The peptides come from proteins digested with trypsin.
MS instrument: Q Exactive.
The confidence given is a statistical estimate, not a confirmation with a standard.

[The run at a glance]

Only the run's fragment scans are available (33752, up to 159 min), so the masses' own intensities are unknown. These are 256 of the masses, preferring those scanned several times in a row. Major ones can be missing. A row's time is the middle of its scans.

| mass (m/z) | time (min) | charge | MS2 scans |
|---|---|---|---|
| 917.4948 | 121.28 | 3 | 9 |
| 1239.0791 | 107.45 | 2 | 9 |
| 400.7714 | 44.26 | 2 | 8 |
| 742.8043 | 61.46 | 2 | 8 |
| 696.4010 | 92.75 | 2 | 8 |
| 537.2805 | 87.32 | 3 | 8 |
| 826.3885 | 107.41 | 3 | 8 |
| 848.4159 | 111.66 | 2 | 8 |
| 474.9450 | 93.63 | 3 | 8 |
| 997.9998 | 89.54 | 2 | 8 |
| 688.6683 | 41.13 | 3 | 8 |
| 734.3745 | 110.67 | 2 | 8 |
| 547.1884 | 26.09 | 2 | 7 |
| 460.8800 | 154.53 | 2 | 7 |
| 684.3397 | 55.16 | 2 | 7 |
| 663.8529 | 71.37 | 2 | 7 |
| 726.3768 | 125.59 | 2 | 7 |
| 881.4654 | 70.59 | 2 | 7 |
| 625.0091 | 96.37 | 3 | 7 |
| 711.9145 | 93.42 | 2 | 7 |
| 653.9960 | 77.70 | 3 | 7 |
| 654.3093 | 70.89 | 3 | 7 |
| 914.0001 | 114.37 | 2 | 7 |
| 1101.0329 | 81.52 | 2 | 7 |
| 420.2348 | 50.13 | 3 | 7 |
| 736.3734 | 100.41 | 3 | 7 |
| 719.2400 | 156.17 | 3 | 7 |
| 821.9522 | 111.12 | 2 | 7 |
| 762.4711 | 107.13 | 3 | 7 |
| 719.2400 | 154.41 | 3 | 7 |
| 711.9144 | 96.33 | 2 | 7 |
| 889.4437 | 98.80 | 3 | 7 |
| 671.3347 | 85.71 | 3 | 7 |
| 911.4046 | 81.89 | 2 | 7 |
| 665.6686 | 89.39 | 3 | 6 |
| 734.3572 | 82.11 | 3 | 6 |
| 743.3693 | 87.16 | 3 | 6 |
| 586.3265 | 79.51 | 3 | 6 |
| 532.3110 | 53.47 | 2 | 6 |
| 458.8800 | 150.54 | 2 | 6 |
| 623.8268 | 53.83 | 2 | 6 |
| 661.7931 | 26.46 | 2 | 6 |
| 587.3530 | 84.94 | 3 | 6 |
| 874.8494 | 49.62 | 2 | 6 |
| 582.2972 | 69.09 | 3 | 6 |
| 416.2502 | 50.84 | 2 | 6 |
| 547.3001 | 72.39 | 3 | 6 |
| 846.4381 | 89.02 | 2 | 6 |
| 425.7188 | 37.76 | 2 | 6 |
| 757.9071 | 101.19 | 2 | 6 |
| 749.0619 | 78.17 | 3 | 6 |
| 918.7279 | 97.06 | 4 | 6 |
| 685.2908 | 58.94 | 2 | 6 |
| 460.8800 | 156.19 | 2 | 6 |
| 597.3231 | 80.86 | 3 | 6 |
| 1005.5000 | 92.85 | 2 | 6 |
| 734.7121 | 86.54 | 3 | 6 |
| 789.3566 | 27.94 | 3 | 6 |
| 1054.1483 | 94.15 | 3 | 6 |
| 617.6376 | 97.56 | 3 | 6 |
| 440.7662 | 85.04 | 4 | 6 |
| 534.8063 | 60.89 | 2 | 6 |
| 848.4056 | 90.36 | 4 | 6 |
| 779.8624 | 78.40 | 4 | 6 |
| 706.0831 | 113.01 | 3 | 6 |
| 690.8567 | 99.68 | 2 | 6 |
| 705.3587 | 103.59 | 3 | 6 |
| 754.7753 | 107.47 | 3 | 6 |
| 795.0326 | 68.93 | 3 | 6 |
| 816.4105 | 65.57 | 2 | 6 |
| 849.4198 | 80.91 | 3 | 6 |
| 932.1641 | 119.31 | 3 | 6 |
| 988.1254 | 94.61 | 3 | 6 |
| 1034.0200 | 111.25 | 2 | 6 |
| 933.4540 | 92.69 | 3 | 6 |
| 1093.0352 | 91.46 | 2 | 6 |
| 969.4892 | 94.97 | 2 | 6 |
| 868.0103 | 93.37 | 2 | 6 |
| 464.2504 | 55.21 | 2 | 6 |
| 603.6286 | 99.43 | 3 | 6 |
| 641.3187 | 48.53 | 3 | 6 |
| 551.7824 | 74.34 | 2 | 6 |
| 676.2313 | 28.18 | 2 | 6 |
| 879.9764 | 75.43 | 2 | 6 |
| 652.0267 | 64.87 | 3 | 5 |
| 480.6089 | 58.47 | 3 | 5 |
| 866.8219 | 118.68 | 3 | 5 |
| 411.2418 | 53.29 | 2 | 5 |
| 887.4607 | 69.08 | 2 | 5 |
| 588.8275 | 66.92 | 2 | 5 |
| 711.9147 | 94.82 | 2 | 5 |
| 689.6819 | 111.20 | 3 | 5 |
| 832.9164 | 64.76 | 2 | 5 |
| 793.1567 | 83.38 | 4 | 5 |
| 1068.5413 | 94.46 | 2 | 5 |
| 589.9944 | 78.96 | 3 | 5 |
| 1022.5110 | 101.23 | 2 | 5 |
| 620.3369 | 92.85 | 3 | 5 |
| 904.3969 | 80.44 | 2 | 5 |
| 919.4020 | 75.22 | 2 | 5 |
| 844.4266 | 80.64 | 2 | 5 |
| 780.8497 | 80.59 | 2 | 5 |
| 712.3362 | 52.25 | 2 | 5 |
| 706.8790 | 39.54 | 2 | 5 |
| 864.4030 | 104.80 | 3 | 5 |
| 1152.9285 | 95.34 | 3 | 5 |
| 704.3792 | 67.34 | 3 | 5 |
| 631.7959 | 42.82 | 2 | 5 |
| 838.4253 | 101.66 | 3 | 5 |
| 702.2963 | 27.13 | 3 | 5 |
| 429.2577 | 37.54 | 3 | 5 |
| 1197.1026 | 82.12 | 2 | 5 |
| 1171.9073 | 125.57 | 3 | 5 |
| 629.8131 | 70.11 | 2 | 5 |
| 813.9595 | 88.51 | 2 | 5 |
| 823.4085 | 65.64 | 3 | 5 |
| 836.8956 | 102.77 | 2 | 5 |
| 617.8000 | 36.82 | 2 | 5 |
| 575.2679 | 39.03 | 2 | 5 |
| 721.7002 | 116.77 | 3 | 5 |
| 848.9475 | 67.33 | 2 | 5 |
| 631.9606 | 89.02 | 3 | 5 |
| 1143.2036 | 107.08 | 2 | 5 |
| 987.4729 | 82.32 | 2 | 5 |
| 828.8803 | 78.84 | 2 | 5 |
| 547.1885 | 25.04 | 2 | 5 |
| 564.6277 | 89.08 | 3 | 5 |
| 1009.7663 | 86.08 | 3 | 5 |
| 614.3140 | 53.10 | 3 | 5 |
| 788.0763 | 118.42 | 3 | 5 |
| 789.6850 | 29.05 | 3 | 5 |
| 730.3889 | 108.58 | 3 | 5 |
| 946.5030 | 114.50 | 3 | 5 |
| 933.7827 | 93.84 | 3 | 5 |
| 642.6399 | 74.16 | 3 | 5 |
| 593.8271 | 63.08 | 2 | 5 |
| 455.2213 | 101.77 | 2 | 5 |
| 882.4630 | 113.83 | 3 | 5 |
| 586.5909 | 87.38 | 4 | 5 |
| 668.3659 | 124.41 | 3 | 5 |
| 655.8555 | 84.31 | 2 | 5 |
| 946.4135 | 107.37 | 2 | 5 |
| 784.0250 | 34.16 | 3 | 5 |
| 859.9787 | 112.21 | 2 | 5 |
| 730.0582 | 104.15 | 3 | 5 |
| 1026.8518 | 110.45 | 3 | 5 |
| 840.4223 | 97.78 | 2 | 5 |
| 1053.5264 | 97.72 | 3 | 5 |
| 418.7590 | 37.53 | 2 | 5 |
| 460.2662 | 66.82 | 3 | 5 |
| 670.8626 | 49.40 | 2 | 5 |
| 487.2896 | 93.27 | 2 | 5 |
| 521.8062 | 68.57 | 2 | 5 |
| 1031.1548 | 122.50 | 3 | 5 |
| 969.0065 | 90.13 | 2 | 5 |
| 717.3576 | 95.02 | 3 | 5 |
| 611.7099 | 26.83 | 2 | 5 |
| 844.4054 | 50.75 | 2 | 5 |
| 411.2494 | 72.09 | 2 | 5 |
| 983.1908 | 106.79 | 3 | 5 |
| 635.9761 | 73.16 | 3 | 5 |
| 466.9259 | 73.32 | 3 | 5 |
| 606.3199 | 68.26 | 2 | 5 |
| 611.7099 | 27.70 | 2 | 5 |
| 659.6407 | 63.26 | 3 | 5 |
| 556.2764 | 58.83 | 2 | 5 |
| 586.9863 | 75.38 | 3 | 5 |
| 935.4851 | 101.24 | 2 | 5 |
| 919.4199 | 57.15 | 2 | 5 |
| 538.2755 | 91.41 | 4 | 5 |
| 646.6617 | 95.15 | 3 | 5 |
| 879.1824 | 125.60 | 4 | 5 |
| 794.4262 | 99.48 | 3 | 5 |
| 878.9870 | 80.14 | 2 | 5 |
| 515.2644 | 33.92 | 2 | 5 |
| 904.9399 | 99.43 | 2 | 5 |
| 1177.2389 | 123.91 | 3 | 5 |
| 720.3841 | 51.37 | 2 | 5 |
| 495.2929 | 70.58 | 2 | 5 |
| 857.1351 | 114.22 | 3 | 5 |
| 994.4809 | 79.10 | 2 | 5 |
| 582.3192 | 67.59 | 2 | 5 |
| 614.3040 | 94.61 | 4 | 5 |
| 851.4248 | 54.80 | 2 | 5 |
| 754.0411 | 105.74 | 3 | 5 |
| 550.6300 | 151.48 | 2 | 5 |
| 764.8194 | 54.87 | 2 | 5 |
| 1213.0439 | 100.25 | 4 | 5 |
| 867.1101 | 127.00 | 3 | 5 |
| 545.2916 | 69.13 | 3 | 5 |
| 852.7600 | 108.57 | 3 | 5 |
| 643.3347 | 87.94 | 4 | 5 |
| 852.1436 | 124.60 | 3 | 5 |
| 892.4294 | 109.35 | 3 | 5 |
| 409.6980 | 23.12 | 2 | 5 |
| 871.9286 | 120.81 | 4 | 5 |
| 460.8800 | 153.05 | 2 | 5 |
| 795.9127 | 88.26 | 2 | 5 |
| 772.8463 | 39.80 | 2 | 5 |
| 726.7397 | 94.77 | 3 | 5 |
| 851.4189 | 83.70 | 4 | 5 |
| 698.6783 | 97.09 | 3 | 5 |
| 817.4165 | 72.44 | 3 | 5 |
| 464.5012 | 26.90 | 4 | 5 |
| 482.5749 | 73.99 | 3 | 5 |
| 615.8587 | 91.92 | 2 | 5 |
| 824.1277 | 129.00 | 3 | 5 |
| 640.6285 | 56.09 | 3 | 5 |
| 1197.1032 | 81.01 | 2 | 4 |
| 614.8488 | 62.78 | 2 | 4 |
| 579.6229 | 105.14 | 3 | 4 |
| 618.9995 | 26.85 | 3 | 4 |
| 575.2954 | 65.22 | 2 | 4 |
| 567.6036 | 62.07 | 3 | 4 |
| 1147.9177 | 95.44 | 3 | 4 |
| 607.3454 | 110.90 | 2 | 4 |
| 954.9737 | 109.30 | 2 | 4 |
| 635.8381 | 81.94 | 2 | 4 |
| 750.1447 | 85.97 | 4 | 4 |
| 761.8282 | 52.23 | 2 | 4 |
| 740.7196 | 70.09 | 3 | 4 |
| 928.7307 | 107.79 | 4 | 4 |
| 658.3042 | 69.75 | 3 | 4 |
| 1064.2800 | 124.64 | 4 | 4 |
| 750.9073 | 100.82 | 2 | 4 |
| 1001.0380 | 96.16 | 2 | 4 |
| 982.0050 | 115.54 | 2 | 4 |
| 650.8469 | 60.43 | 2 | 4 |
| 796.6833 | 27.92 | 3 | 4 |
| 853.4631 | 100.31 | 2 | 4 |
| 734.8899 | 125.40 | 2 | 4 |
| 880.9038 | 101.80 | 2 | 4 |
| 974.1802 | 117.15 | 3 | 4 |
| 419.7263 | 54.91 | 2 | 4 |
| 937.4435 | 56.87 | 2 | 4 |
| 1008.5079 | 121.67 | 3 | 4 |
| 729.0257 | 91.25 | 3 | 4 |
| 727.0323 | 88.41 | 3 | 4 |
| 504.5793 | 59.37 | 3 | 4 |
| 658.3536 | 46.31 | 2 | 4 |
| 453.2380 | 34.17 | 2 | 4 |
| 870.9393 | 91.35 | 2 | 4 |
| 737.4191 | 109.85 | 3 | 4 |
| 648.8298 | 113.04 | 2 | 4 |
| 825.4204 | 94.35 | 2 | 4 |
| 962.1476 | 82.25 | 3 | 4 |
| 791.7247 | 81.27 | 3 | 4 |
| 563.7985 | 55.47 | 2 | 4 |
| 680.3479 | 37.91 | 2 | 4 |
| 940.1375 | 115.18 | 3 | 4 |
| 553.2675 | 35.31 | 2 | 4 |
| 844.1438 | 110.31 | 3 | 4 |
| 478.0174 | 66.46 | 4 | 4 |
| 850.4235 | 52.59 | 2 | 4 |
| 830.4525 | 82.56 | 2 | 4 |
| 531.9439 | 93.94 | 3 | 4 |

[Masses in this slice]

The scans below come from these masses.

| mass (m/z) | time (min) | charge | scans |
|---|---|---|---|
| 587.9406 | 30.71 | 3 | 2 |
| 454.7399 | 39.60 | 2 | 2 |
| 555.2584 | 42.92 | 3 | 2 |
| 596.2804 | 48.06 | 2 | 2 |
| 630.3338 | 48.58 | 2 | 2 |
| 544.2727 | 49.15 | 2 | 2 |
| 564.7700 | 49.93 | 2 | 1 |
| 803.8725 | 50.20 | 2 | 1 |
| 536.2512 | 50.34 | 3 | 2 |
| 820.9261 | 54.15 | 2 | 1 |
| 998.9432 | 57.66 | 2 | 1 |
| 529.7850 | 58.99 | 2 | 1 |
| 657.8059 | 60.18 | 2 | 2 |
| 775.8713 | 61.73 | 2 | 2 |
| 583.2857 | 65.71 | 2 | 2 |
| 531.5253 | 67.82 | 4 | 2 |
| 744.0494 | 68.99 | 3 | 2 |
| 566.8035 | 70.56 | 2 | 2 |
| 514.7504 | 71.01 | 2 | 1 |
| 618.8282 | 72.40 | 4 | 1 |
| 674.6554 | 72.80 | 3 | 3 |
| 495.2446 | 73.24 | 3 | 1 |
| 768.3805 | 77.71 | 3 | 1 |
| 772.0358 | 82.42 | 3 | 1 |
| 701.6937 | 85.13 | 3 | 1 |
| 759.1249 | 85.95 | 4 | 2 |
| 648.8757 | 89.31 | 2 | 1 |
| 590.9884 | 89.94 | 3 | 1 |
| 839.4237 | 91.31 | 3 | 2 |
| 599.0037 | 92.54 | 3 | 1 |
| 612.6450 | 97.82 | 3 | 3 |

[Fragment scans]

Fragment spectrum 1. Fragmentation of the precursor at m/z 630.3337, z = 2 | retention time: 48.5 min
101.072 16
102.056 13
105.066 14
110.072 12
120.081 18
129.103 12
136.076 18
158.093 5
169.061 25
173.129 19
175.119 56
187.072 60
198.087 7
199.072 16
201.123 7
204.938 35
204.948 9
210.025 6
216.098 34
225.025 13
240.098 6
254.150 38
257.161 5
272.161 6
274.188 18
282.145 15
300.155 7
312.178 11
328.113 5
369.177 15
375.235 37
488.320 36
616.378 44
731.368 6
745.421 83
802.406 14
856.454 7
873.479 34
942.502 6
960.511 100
Peptide: no reliable match

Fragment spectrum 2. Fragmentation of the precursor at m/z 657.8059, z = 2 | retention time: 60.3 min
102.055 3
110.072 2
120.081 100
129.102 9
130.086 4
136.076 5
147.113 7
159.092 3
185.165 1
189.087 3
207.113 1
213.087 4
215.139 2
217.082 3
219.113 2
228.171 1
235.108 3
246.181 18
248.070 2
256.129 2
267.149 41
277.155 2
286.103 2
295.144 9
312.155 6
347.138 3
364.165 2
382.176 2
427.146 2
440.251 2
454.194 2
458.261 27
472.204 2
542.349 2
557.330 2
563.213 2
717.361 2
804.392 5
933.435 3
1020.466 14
Peptide: FFSESC(+57.02)VPN(+0.98)VK
P(correct): 0.99
What each peak is: y1 at 147.113, y2 at 246.181, y4 at 458.261, y5 at 557.330, y6 at 717.361, y7 at 804.392, y8 at 933.435, y9 at 1020.466, b2 at 295.144, b3 at 382.176, y1-H2O at 129.102, y1-NH3 at 130.086, y2-H2O at 228.171, y4-H2O at 440.251, b3-H2O at 364.165, a2 at 267.149, int SE-CO at 189.087, int FS-CO at 207.113, int PN(+0.98) at 213.087, int SE at 217.082, int FS at 235.108, int SC(+57.02) at 248.070, int VPN(+0.98) at 312.155, int SC(+57.02)V at 347.138, imm. E at 102.055, imm. F at 120.081

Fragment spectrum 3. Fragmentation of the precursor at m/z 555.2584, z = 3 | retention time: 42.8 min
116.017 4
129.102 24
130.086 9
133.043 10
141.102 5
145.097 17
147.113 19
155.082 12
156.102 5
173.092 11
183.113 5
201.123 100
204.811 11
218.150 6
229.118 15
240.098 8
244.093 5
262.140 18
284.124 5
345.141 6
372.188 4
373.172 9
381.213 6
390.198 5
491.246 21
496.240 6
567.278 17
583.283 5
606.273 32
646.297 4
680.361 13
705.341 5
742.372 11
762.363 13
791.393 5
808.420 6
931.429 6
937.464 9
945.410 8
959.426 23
Peptide: DLIRDEC(+57.02)GVDTQDK
P(correct): 0.99
What each peak is: y1 at 147.113, y2 at 262.140, y3 at 390.198, y4 at 491.246, y5 at 606.273, y6 at 705.341, y7 at 762.363, b2 at 229.118, b6 at 742.372, b8 at 959.426, y1-H2O at 129.102, y1-NH3 at 130.086, y3-H2O at 372.188, y3-NH3 at 373.172, a2 at 201.123, a8 at 931.429, int QD at 244.093, int DTQ at 345.141, imm. C(cam) at 133.043
Looks chimeric with: ATEQLADYAK/2 at m/z 555.28, with b2 at 173.092, y2 at 218.150, y3 at 381.213, y4 at 496.240, y5 at 567.278, y6 at 680.361, y7 at 808.420, y8 at 937.464

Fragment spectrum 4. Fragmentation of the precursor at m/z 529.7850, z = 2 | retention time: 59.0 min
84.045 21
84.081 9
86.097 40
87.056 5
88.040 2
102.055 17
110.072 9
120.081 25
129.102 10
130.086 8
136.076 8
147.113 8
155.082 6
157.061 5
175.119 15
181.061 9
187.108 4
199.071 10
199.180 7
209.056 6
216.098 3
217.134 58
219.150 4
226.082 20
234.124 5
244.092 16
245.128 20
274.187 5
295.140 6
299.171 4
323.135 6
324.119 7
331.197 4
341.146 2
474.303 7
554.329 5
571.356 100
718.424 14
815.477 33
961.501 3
Peptide: ENPFPTVVR
P(correct): 0.99
What each peak is: y1 at 175.119, y2 at 274.187, y4 at 474.303, y5 at 571.356, y6 at 718.424, y7 at 815.477, b2 at 244.092, b3 at 341.146, y5-NH3 at 554.329, b2-H2O at 226.082, b3-H2O at 323.135, b3-NH3 at 324.119, a1 at 102.055, a2 at 216.098, int PF-CO at 217.134, int PF at 245.128, imm. E-H2O at 84.045, imm. N at 87.056, imm. F at 120.081

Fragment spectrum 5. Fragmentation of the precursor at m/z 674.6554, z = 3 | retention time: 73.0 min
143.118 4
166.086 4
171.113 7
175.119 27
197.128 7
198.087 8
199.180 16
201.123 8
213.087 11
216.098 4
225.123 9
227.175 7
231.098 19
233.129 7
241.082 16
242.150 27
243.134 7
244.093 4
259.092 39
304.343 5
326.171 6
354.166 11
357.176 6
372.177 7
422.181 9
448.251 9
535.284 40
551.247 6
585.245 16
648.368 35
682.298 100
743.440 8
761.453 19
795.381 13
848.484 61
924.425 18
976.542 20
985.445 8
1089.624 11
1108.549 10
Peptide: ILDQAEEEGLELPYSC(+57.02)R
P(correct): 0.99
What each peak is: y1 at 175.119, y3 at 422.181, y4 at 585.245, y5 at 682.298, y6 at 795.381, y7 at 924.425, b2 at 227.175, b9 at 985.445, a2 at 199.180, int LDQ at 357.176

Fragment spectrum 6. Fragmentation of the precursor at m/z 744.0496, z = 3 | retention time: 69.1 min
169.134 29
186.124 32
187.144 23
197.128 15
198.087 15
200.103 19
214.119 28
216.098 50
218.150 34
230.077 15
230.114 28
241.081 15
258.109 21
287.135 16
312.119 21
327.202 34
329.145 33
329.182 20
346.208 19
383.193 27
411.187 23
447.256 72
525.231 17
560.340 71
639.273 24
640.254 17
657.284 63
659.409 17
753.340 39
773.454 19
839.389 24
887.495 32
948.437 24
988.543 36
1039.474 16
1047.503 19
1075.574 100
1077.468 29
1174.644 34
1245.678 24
Peptide: QEAVDNLSQAVSTNNVLTQAK
P(correct): 0.99
What each peak is: y2 at 218.150, y3 at 346.208, y4 at 447.256, y5 at 560.340, y6 at 659.409, y7 at 773.454, y8 at 887.495, y9 at 988.543, y10 at 1075.574, y11 at 1174.644, y12 at 1245.678, b2 at 258.109, b3 at 329.145, b6 at 657.284, y3-NH3 at 329.182, b2-NH3 at 241.081, b3-NH3 at 312.119, b4-NH3 at 411.187, b5-H2O at 525.231, b6-H2O at 639.273, b6-NH3 at 640.254, b7-NH3 at 753.340, b8-H2O at 839.389, b10-NH3 at 1039.474, a2 at 230.114, int NV-CO at 186.124, int SQ-H2O at 198.087, int QA at 200.103, int NV at 214.119, int SQ at 216.098, int DN at 230.077, int SQA at 287.135, int NVL at 327.202

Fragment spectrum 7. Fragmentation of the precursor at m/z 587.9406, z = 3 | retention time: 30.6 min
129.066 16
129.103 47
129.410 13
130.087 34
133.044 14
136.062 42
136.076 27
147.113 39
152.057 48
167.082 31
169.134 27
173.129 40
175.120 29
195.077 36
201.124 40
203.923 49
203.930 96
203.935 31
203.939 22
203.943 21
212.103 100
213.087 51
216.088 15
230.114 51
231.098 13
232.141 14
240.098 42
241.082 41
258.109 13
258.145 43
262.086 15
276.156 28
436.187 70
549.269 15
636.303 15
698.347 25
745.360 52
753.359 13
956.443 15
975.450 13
Peptide: QEPVRTEDGNSIC(+57.02)EK
P(correct): 0.90
What each peak is: y1 at 147.113, y2 at 276.156, y3 at 436.187, y4 at 549.269, y5 at 636.303, b2 at 258.109, y1-H2O at 129.103, y1-NH3 at 130.087, y2-H2O at 258.145, b2-H2O at 240.098, b2-NH3 at 241.082, a2 at 230.114, int PVRTED at 698.347, imm. C(cam) at 133.044

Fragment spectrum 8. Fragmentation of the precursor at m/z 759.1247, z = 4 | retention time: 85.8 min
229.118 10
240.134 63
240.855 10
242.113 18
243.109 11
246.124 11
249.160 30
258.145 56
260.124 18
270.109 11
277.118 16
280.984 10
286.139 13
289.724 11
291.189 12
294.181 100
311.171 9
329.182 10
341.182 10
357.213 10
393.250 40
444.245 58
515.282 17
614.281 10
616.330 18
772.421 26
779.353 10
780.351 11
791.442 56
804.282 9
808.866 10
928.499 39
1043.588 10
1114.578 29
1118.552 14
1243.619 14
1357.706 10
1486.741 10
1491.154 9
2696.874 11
Peptide: GVTASVKEPGDSSWFELEWHGNQVVFK
P(correct): 0.90
What each peak is: y2 at 294.181, y3 at 393.250, y7 at 791.442, y8 at 928.499, y9 at 1114.578, y10 at 1243.619, b3 at 258.145, b4 at 329.182, b6 at 515.282, b8 at 772.421, b3-H2O at 240.134, b4-H2O at 311.171, int TAS-H2O at 242.113, int NQ at 243.109, int TAS at 260.124, int PGD at 270.109, int FE at 277.118, int VKE at 357.213, int SVKE at 444.245

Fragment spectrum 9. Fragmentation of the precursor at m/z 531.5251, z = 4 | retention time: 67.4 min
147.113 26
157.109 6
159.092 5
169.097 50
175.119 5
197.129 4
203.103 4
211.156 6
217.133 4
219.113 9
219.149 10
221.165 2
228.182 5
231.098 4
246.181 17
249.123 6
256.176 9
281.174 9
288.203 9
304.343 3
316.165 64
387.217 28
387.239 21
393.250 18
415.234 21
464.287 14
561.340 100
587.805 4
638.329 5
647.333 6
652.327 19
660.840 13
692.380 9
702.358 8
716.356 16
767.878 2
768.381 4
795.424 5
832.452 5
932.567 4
Peptide: no confident match

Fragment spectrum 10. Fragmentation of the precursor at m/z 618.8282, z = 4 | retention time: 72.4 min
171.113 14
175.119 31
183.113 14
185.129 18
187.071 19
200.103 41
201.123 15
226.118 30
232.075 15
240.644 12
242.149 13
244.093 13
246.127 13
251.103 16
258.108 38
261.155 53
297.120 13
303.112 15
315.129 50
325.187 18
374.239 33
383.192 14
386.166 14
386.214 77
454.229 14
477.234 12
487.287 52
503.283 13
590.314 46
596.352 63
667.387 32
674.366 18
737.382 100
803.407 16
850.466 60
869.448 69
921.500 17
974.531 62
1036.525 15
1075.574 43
Peptide: RAGTPIASDIAAC(+57.02)ITPFDKPATAK
P(correct): 0.90
What each peak is: y5 at 487.287, y9 at 974.531, y10 at 1075.574, b4 at 386.214, b6 at 596.352, b7 at 667.387, b9 at 869.448, y2-NH3 at 201.123, int IA at 185.129, int AC(+57.02) at 232.075, int AAC(+57.02) at 303.112

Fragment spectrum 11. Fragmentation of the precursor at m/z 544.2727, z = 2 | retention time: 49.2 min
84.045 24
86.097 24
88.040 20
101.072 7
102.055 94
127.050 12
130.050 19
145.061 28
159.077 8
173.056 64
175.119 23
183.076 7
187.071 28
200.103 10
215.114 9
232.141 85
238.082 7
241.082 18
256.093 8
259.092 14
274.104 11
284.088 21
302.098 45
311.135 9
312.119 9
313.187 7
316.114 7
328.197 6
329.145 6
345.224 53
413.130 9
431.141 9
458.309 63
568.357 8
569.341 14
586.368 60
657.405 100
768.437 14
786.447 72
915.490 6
Peptide: DGEEAQLLGR
P(correct): 0.99
What each peak is: y1 at 175.119, y2 at 232.141, y3 at 345.224, y4 at 458.309, y5 at 586.368, y6 at 657.405, y7 at 786.447, y8 at 915.490, b2 at 173.056, b3 at 302.098, b4 at 431.141, y2-NH3 at 215.114, y3-NH3 at 328.197, y5-NH3 at 569.341, y7-H2O at 768.437, b3-H2O at 284.088, b4-H2O at 413.130, a1 at 88.040, a2 at 145.061, a3 at 274.104, int GE-CO at 159.077, int GE at 187.071, int AQ at 200.103, int EE-H2O at 241.082, int EE at 259.092, int EAQ-H2O at 311.135, int AQL at 313.187, int GEE at 316.114, int EAQ at 329.145, imm. E-H2O at 84.045, imm. L/I at 86.097, imm. Q at 101.072, imm. E at 102.055

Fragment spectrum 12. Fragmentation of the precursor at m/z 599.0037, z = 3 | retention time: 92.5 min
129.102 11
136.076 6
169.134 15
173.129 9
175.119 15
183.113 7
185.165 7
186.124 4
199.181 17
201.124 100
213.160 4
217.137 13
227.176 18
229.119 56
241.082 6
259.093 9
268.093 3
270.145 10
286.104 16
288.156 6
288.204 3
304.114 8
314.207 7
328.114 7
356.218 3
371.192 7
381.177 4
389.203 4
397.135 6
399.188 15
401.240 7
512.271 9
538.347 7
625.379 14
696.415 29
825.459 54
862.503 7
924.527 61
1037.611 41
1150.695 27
Peptide: VEESSILLVEASHILR
P(correct): 0.99
What each peak is: y1 at 175.119, y2 at 288.204, y4 at 538.347, y5 at 625.379, y6 at 696.415, y7 at 825.459, y8 at 924.527, y9 at 1037.611, y10 at 1150.695, b2 at 229.119, a2 at 201.124, int LV-CO at 185.165, int IL-CO at 199.181, int LV at 213.160, int IL at 227.176, int EE-H2O at 241.082, int EE at 259.093, int SSI-H2O at 270.145, int ESS-H2O at 286.104, int SSI at 288.156, int ESS at 304.114, int SIL at 314.207, int SSIL at 401.240

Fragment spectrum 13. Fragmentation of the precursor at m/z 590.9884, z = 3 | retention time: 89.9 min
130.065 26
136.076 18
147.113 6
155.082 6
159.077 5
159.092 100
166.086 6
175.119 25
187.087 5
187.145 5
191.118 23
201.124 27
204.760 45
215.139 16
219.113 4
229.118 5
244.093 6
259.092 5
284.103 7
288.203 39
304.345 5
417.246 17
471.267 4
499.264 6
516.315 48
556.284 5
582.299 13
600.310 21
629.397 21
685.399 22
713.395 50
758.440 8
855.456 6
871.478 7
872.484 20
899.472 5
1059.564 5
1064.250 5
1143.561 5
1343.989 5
Peptide: RENVTLWNELVELR
P(correct): 0.99
What each peak is: y1 at 175.119, y2 at 288.203, y3 at 417.246, y4 at 516.315, y5 at 629.397, y6 at 758.440, y7 at 872.484, b4 at 499.264, b5 at 600.310, b6 at 713.395, b7 at 899.472, y7-NH3 at 855.456, b5-H2O at 582.299, a4 at 471.267, a6 at 685.399, a7 at 871.478, int TL-CO at 187.145, int VT at 201.124, int TL at 215.139, int VE at 229.118, int EN at 244.093, imm. W at 159.092

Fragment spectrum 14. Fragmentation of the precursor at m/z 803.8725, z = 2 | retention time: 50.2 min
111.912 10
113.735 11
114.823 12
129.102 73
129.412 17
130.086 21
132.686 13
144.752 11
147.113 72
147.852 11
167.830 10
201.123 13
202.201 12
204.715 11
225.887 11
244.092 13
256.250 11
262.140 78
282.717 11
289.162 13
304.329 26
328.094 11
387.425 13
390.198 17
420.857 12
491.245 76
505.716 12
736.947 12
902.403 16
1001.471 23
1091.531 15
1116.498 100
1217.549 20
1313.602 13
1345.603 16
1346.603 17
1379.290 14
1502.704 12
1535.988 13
Against scan 3, this peptide measures about 57.02 Da lighter. Recurring here: scan 3's y1, y2, y3 and y4. Shifted by that mass: scan 3's b8 to 902.403.
Peptide: DLIRDECGVDTQDK
P(correct): 0.90
What each peak is: y1 at 147.113, y2 at 262.140, y3 at 390.198, y4 at 491.245, b8 at 902.403, b9 at 1001.471, b10 at 1116.498, b11 at 1217.549, b12 at 1345.603, y1-H2O at 129.102, y1-NH3 at 130.086, a2 at 201.123, int QD at 244.092, b12 13C at 1346.603

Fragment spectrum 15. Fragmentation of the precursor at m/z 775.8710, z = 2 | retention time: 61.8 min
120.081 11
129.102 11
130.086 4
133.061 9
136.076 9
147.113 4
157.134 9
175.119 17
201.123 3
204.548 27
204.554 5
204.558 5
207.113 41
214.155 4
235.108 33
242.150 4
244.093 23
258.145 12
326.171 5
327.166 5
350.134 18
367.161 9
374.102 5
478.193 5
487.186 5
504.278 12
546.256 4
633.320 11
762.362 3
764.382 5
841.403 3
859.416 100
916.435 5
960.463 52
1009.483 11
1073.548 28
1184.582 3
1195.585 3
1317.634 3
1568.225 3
Peptide: SFDQLTPEESIER
P(correct): 0.99
What each peak is: y1 at 175.119, y4 at 504.278, y5 at 633.320, y6 at 762.362, y7 at 859.416, y8 at 960.463, y9 at 1073.548, b2 at 235.108, b3 at 350.134, b4 at 478.193, y7-H2O at 841.403, y10-NH3 at 1184.582, a2 at 207.113, int SI at 201.123, int QL-CO at 214.155, int QL at 242.150, int DQ at 244.093, imm. F at 120.081

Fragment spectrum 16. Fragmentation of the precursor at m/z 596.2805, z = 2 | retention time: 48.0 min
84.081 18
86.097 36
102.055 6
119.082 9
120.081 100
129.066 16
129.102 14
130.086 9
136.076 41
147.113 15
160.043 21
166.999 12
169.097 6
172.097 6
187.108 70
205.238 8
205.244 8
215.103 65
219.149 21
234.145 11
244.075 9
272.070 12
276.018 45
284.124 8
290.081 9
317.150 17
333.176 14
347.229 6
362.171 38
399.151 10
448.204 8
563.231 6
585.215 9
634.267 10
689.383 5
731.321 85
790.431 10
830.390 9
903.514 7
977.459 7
Peptide: DVFVPADDGEK
P(correct): 0.99
What each peak is: y1 at 147.113, y3 at 333.176, y4 at 448.204, y5 at 563.231, y6 at 634.267, y7 at 731.321, y8 at 830.390, y9 at 977.459, b2 at 215.103, b3 at 362.171, y1-H2O at 129.102, y1-NH3 at 130.086, a2 at 187.108, int PA at 169.097, int PAD at 284.124, int PADD at 399.151, int PADDGE at 585.215, imm. K-NH3 at 84.081, imm. E at 102.055, imm. F at 120.081

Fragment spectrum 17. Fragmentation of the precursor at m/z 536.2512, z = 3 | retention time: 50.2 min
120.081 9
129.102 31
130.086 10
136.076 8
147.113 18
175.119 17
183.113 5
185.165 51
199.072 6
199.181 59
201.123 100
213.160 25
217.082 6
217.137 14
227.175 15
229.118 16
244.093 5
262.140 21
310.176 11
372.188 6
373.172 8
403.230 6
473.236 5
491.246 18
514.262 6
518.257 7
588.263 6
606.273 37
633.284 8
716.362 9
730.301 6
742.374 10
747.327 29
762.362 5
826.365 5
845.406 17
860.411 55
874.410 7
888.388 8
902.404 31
Same neutral mass as scan 14, in a different charge state and at about the same time. Shared peaks include that scan's b8, y1, y2 and y4.
Peptide: DLIRDECGVDTQDK
P(correct): 0.99
What each peak is: y1 at 147.113, y2 at 262.140, y4 at 491.246, y5 at 606.273, y7 at 762.362, b2 at 229.118, b6 at 742.374, b8 at 902.404, y1-H2O at 129.102, y1-NH3 at 130.086, y3-H2O at 372.188, y3-NH3 at 373.172, y4-H2O at 473.236, y5-H2O at 588.263, a2 at 201.123, a8 at 874.410, int DT-H2O at 199.072, int LI-CO at 199.181, int DT at 217.082, int LI at 227.175, int QD at 244.093, int IRDE at 514.262

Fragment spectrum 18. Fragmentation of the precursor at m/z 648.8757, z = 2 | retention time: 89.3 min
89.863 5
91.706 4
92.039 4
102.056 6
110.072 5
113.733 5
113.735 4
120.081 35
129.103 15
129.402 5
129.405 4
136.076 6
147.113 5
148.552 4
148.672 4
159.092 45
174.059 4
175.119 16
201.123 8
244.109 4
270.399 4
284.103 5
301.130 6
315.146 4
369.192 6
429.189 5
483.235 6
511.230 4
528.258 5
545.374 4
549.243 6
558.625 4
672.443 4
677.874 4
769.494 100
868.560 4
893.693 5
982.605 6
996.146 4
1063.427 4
Peptide: AGWNVPIGTLLR
P(correct): 0.90
What each peak is: y1 at 175.119, y6 at 672.443, y7 at 769.494, y8 at 868.560, y9 at 982.605, b3 at 315.146, b4 at 429.189, b5 at 528.258, b5-NH3 at 511.230, int GW at 244.109, int WN at 301.130, imm. W at 159.092

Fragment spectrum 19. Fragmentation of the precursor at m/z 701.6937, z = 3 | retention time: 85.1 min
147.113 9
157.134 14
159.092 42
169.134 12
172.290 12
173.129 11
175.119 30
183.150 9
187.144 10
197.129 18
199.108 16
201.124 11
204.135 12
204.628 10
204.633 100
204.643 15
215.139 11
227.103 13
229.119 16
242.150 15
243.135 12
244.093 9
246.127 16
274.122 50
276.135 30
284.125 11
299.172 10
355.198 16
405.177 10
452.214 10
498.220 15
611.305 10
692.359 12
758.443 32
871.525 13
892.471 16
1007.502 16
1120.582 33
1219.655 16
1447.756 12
Peptide: IC(+57.02)PEGVDIVLDSLGGSDTKK
P(correct): 0.90
What each peak is: y1 at 147.113, y7 at 692.359, y9 at 892.471, y10 at 1007.502, y11 at 1120.582, y12 at 1219.655, y14 at 1447.756, b2 at 274.122, a2 at 246.127, int PEG at 284.125, int PEGVD at 498.220, int PEGVDI at 611.305

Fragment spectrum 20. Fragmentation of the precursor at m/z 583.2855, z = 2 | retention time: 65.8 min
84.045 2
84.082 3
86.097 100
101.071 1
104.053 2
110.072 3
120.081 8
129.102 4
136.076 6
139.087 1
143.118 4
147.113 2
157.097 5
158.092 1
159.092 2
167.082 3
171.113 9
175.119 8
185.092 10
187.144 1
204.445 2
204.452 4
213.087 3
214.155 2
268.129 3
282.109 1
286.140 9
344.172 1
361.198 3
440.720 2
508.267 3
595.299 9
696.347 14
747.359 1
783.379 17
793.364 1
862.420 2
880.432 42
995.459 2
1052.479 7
Peptide: IGDPSTSFWR
P(correct): 0.99
What each peak is: y1 at 175.119, y2 at 361.198, y3 at 508.267, y4 at 595.299, y5 at 696.347, y6 at 783.379, y7 at 880.432, y7^2 at 440.720, y8 at 995.459, y9 at 1052.479, b2 at 171.113, b3 at 286.140, y1-NH3 at 158.092, y2-NH3 at 344.172, y7-H2O at 862.420, b3-H2O at 268.129, a2 at 143.118, int PS-CO at 157.097, int PS-H2O at 167.082, int PS at 185.092, int DP at 213.087, imm. L/I at 86.097, imm. F at 120.081, imm. W at 159.092

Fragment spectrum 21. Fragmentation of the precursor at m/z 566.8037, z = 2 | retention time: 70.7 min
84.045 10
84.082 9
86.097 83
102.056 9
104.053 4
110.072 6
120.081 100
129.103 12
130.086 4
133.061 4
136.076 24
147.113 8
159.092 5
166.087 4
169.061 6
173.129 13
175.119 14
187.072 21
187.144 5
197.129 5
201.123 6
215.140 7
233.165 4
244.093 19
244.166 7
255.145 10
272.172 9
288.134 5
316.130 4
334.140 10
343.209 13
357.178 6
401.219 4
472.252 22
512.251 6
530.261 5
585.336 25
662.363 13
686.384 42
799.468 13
Peptide: EGFLTIEAPR
P(correct): 0.99
What each peak is: y1 at 175.119, y2 at 272.172, y3 at 343.209, y4 at 472.252, y5 at 585.336, y6 at 686.384, y7 at 799.468, b2 at 187.072, b3 at 334.140, y2-NH3 at 255.145, b2-H2O at 169.061, b3-H2O at 316.130, b5-H2O at 530.261, a1 at 102.056, int LT-CO at 187.144, int LT-H2O at 197.129, int LT at 215.140, imm. E-H2O at 84.045, imm. L/I at 86.097, imm. F at 120.081

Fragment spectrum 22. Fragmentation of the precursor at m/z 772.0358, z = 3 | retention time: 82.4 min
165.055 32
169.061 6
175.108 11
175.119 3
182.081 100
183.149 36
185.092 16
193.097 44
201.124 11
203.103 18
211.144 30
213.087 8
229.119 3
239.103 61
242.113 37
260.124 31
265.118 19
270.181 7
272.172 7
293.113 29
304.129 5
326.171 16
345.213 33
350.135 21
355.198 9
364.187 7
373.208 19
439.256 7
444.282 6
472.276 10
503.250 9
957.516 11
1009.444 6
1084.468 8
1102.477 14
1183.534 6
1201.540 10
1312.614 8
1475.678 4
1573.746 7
Peptide: TTGIVFDSGDGVSHTVPIYEGY
P(correct): 0.90
What each peak is: y1 at 182.081, y2 at 239.103, b2 at 203.103, b3 at 260.124, b4 at 373.208, b5 at 472.276, b16 at 1573.746, y3-H2O at 350.135, y14-H2O at 1475.678, b2-H2O at 185.092, b3-H2O at 242.113, b4-H2O at 355.198, a2 at 175.108, a4 at 345.213, a5 at 444.282, int PI-CO at 183.149, int TV at 201.124, int PI at 211.144, int YE-CO at 265.118, int GIV at 270.181, int YE at 293.113, int PIYE at 503.250

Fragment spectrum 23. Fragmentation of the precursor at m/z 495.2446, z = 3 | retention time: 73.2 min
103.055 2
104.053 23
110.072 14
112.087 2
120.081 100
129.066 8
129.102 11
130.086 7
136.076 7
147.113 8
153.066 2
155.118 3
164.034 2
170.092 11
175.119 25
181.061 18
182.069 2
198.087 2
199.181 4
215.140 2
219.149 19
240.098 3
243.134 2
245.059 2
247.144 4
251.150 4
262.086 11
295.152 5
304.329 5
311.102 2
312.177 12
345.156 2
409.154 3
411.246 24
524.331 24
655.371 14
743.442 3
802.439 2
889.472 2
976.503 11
Peptide: NM(+15.99)FVSSFMLVHR
P(correct): 0.99
What each peak is: y1 at 175.119, y2 at 312.177, y3 at 411.246, y4 at 524.331, y5 at 655.371, y6 at 802.439, y7 at 889.472, y8 at 976.503, b2 at 262.086, b3 at 409.154, y2-NH3 at 295.152, b2-CH4SO at 198.087, b2-NH3 at 245.059, b3-CH4SO at 345.156, int FV-CO at 219.149, int FV at 247.144, imm. M at 104.053, imm. H at 110.072, imm. R-NH3 at 112.087, imm. F at 120.081

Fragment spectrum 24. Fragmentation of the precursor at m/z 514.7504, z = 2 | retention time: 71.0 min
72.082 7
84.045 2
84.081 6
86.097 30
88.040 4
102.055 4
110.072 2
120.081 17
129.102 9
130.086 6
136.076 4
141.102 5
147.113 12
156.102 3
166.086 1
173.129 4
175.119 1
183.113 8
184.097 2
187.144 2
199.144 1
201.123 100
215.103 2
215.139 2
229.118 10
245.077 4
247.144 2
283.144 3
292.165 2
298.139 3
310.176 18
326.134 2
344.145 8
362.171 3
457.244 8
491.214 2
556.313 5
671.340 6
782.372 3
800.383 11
Peptide: DLEDVFYK
P(correct): 0.99
What each peak is: y1 at 147.113, y2 at 310.176, y3 at 457.244, y4 at 556.313, y5 at 671.340, y6 at 800.383, b2 at 229.118, y1-H2O at 129.102, y1-NH3 at 130.086, y2-H2O at 292.165, y6-H2O at 782.372, a1 at 88.040, a2 at 201.123, int DV at 215.103, int ED at 245.077, int VF at 247.144, int EDV-H2O at 326.134, int EDV at 344.145, int DVF at 362.171, int EDVF at 491.214, imm. V at 72.082, imm. E-H2O at 84.045, imm. K-NH3 at 84.081, imm. L/I at 86.097, imm. E at 102.055, imm. F at 120.081, imm. Y at 136.076

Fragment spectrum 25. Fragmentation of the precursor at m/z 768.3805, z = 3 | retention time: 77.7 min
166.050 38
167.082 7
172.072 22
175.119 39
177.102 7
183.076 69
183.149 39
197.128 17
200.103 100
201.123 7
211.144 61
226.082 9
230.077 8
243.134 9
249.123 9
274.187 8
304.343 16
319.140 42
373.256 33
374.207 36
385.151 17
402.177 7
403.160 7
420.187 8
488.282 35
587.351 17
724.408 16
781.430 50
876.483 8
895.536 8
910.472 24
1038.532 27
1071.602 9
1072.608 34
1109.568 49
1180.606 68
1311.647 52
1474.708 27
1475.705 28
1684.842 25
Peptide: AQNGFTPLYMAAQEGHVDVVR
P(correct): 0.99
What each peak is: y1 at 175.119, y2 at 274.187, y3 at 373.256, y4 at 488.282, y5 at 587.351, y6 at 724.408, y7 at 781.430, y8 at 910.472, y9 at 1038.532, y10 at 1109.568, y11 at 1180.606, y12 at 1311.647, y13 at 1474.708, y15 at 1684.842, b2 at 200.103, b2-NH3 at 183.076, int NG at 172.072, int PL-CO at 183.149, int PL at 211.144, int FT at 249.123, int NGF at 319.140, int PLY at 374.207, int NGFT at 420.187, y13 13C at 1475.705

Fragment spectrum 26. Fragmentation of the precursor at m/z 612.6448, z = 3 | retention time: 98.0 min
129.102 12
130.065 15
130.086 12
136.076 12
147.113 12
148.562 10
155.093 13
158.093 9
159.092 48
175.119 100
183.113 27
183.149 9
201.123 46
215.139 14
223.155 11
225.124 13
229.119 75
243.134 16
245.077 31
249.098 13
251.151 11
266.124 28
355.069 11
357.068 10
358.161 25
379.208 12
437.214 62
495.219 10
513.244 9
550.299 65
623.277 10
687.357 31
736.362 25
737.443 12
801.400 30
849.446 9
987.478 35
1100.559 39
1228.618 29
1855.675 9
Peptide: LDELHQLWNHLFDR
P(correct): 0.99
What each peak is: y1 at 175.119, y3 at 437.214, y4 at 550.299, y5 at 687.357, y6 at 801.400, y7 at 987.478, y8 at 1100.559, y9 at 1228.618, b2 at 229.119, b3 at 358.161, b6 at 736.362, b7 at 849.446, y1-NH3 at 158.093, a2 at 201.123, int EL-CO at 215.139, int LH-CO at 223.155, int EL-H2O at 225.124, int EL at 243.134, int DE at 245.077, int LH at 251.151, int HQ at 266.124, int LHQ at 379.208, int DELH at 495.219, int HLFD at 513.244, imm. W at 159.092

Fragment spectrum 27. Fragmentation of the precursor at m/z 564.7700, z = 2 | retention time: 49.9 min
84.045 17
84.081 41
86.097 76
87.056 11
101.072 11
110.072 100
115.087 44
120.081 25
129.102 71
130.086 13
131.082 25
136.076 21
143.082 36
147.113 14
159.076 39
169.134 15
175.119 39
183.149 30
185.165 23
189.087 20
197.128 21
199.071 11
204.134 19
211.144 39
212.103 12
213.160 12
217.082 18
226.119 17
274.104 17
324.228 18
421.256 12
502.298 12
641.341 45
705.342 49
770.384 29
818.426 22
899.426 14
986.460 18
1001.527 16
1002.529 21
Peptide: AASEEGYVFR
P(correct): 0.99
What each peak is: y1 at 175.119, y3 at 421.256, y5 at 641.341, y6 at 770.384, y7 at 899.426, y8 at 986.460, b2 at 143.082, b3-H2O at 212.103, a2 at 115.087, imm. E-H2O at 84.045, imm. F at 120.081, imm. Y at 136.076

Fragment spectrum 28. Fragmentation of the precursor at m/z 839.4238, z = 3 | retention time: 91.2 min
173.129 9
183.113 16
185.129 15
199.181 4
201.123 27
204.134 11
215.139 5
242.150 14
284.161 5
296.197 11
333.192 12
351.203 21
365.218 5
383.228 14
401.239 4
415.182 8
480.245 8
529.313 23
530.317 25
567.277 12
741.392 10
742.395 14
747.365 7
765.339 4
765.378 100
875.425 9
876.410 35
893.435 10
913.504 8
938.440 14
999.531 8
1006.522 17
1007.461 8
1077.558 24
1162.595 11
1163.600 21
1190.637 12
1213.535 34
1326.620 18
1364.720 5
Peptide: no peptide assigned

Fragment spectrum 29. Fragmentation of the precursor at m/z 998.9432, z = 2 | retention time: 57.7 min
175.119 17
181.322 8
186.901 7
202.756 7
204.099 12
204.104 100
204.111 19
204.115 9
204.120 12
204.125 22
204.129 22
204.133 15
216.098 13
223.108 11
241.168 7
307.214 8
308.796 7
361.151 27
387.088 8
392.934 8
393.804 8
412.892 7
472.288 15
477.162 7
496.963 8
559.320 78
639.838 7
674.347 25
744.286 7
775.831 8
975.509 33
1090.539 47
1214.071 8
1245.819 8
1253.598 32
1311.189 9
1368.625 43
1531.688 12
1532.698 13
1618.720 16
Peptide: YSQSYDYDSTLDSPTVR
P(correct): 0.99
What each peak is: y1 at 175.119, y4 at 472.288, y5 at 559.320, y6 at 674.347, y9 at 975.509, y10 at 1090.539, y11 at 1253.598, y12 at 1368.625, y13 at 1531.688, y14 at 1618.720, b6 at 744.286, b3-H2O at 361.151, a2 at 223.108, int SQ at 216.098, y13 13C at 1532.698

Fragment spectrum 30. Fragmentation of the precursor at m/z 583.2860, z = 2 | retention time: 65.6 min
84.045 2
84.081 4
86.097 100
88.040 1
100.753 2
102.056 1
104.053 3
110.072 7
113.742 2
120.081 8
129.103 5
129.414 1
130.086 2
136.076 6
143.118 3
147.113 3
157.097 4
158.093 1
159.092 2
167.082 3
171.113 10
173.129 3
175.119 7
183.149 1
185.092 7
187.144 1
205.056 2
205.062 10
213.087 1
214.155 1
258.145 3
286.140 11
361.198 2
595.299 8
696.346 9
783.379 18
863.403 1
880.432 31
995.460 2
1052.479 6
Same precursor as scan 20 and at about the same time. Recurring here: scan 20's y1, y2, y4, y5, y6, y7, y8 and y9.
Peptide: IGDPSTSFWR
P(correct): 0.99
What each peak is: y1 at 175.119, y2 at 361.198, y4 at 595.299, y5 at 696.346, y6 at 783.379, y7 at 880.432, y8 at 995.460, y9 at 1052.479, b2 at 171.113, b3 at 286.140, y1-NH3 at 158.093, y7-NH3 at 863.403, a2 at 143.118, a3 at 258.145, int PS-CO at 157.097, int PS-H2O at 167.082, int PS at 185.092, int DP at 213.087, imm. L/I at 86.097, imm. D at 88.040, imm. F at 120.081, imm. W at 159.092

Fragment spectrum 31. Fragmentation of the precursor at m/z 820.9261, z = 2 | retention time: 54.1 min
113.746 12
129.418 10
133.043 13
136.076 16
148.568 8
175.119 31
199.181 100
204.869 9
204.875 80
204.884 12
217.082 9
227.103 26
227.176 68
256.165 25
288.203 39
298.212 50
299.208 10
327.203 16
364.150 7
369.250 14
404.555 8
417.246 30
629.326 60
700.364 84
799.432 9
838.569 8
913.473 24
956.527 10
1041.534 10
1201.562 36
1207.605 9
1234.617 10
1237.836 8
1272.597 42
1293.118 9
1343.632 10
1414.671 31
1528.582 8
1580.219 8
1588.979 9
Peptide: IIAAAC(+57.02)QNVAPDEIR
P(correct): 0.99
What each peak is: y1 at 175.119, y2 at 288.203, y3 at 417.246, y5 at 629.326, y6 at 700.364, y7 at 799.432, y8 at 913.473, y9 at 1041.534, y10 at 1201.562, y11 at 1272.597, y12 at 1343.632, y13 at 1414.671, b2 at 227.176, b3 at 298.212, b4 at 369.250, a2 at 199.181, int IAA at 256.165, int IAAA at 327.203, imm. C(cam) at 133.043

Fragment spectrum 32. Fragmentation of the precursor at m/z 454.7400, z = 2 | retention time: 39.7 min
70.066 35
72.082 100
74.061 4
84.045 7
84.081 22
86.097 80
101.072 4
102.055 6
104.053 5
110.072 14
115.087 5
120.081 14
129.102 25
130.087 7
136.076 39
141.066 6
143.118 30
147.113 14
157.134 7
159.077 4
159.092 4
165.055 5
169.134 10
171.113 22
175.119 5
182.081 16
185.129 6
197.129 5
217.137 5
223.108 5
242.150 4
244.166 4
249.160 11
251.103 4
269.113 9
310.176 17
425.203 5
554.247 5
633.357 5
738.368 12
Peptide: VAAIEDYK
P(correct): 0.99
What each peak is: y1 at 147.113, y2 at 310.176, y3 at 425.203, y4 at 554.247, y6 at 738.368, b2 at 171.113, b3 at 242.150, y1-H2O at 129.102, y1-NH3 at 130.087, y4-NH3^2 at 269.113, a2 at 143.118, int AI-CO at 157.134, int AI at 185.129, imm. V at 72.082, imm. E-H2O at 84.045, imm. K-NH3 at 84.081, imm. L/I at 86.097, imm. E at 102.055, imm. Y at 136.076

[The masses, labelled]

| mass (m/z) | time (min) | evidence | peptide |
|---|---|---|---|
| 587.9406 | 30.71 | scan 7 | QEPVRTEDGNSIC(+57.02)EK |
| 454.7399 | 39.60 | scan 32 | VAAIEDYK |
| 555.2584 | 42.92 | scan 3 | DLIRDEC(+57.02)GVDTQDK |
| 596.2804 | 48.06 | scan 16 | DVFVPADDGEK |
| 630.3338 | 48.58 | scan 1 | unlabelled |
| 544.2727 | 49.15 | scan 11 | DGEEAQLLGR |
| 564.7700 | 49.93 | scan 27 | AASEEGYVFR |
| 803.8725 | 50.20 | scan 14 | DLIRDECGVDTQDK |
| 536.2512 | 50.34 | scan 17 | DLIRDECGVDTQDK |
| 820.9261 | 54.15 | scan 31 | IIAAAC(+57.02)QNVAPDEIR |
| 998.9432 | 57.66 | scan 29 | YSQSYDYDSTLDSPTVR |
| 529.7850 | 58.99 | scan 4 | ENPFPTVVR |
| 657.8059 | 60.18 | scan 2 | FFSESC(+57.02)VPN(+0.98)VK |
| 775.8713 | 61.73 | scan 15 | SFDQLTPEESIER |
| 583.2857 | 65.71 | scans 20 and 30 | IGDPSTSFWR |
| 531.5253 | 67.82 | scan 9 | unlabelled |
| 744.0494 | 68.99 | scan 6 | QEAVDNLSQAVSTNNVLTQAK |
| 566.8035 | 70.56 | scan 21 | EGFLTIEAPR |
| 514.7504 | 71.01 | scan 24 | DLEDVFYK |
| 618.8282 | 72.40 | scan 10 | RAGTPIASDIAAC(+57.02)ITPFDKPATAK |
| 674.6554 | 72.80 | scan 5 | ILDQAEEEGLELPYSC(+57.02)R |
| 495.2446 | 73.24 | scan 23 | NM(+15.99)FVSSFMLVHR |
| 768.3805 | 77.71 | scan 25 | AQNGFTPLYMAAQEGHVDVVR |
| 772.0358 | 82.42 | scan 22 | TTGIVFDSGDGVSHTVPIYEGY |
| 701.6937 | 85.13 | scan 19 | IC(+57.02)PEGVDIVLDSLGGSDTKK |
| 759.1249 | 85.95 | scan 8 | GVTASVKEPGDSSWFELEWHGNQVVFK |
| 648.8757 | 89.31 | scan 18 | AGWNVPIGTLLR |
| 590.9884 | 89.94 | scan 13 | RENVTLWNELVELR |
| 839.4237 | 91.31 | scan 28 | unlabelled |
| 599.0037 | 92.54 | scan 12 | VEESSILLVEASHILR |
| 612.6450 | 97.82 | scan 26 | LDELHQLWNHLFDR |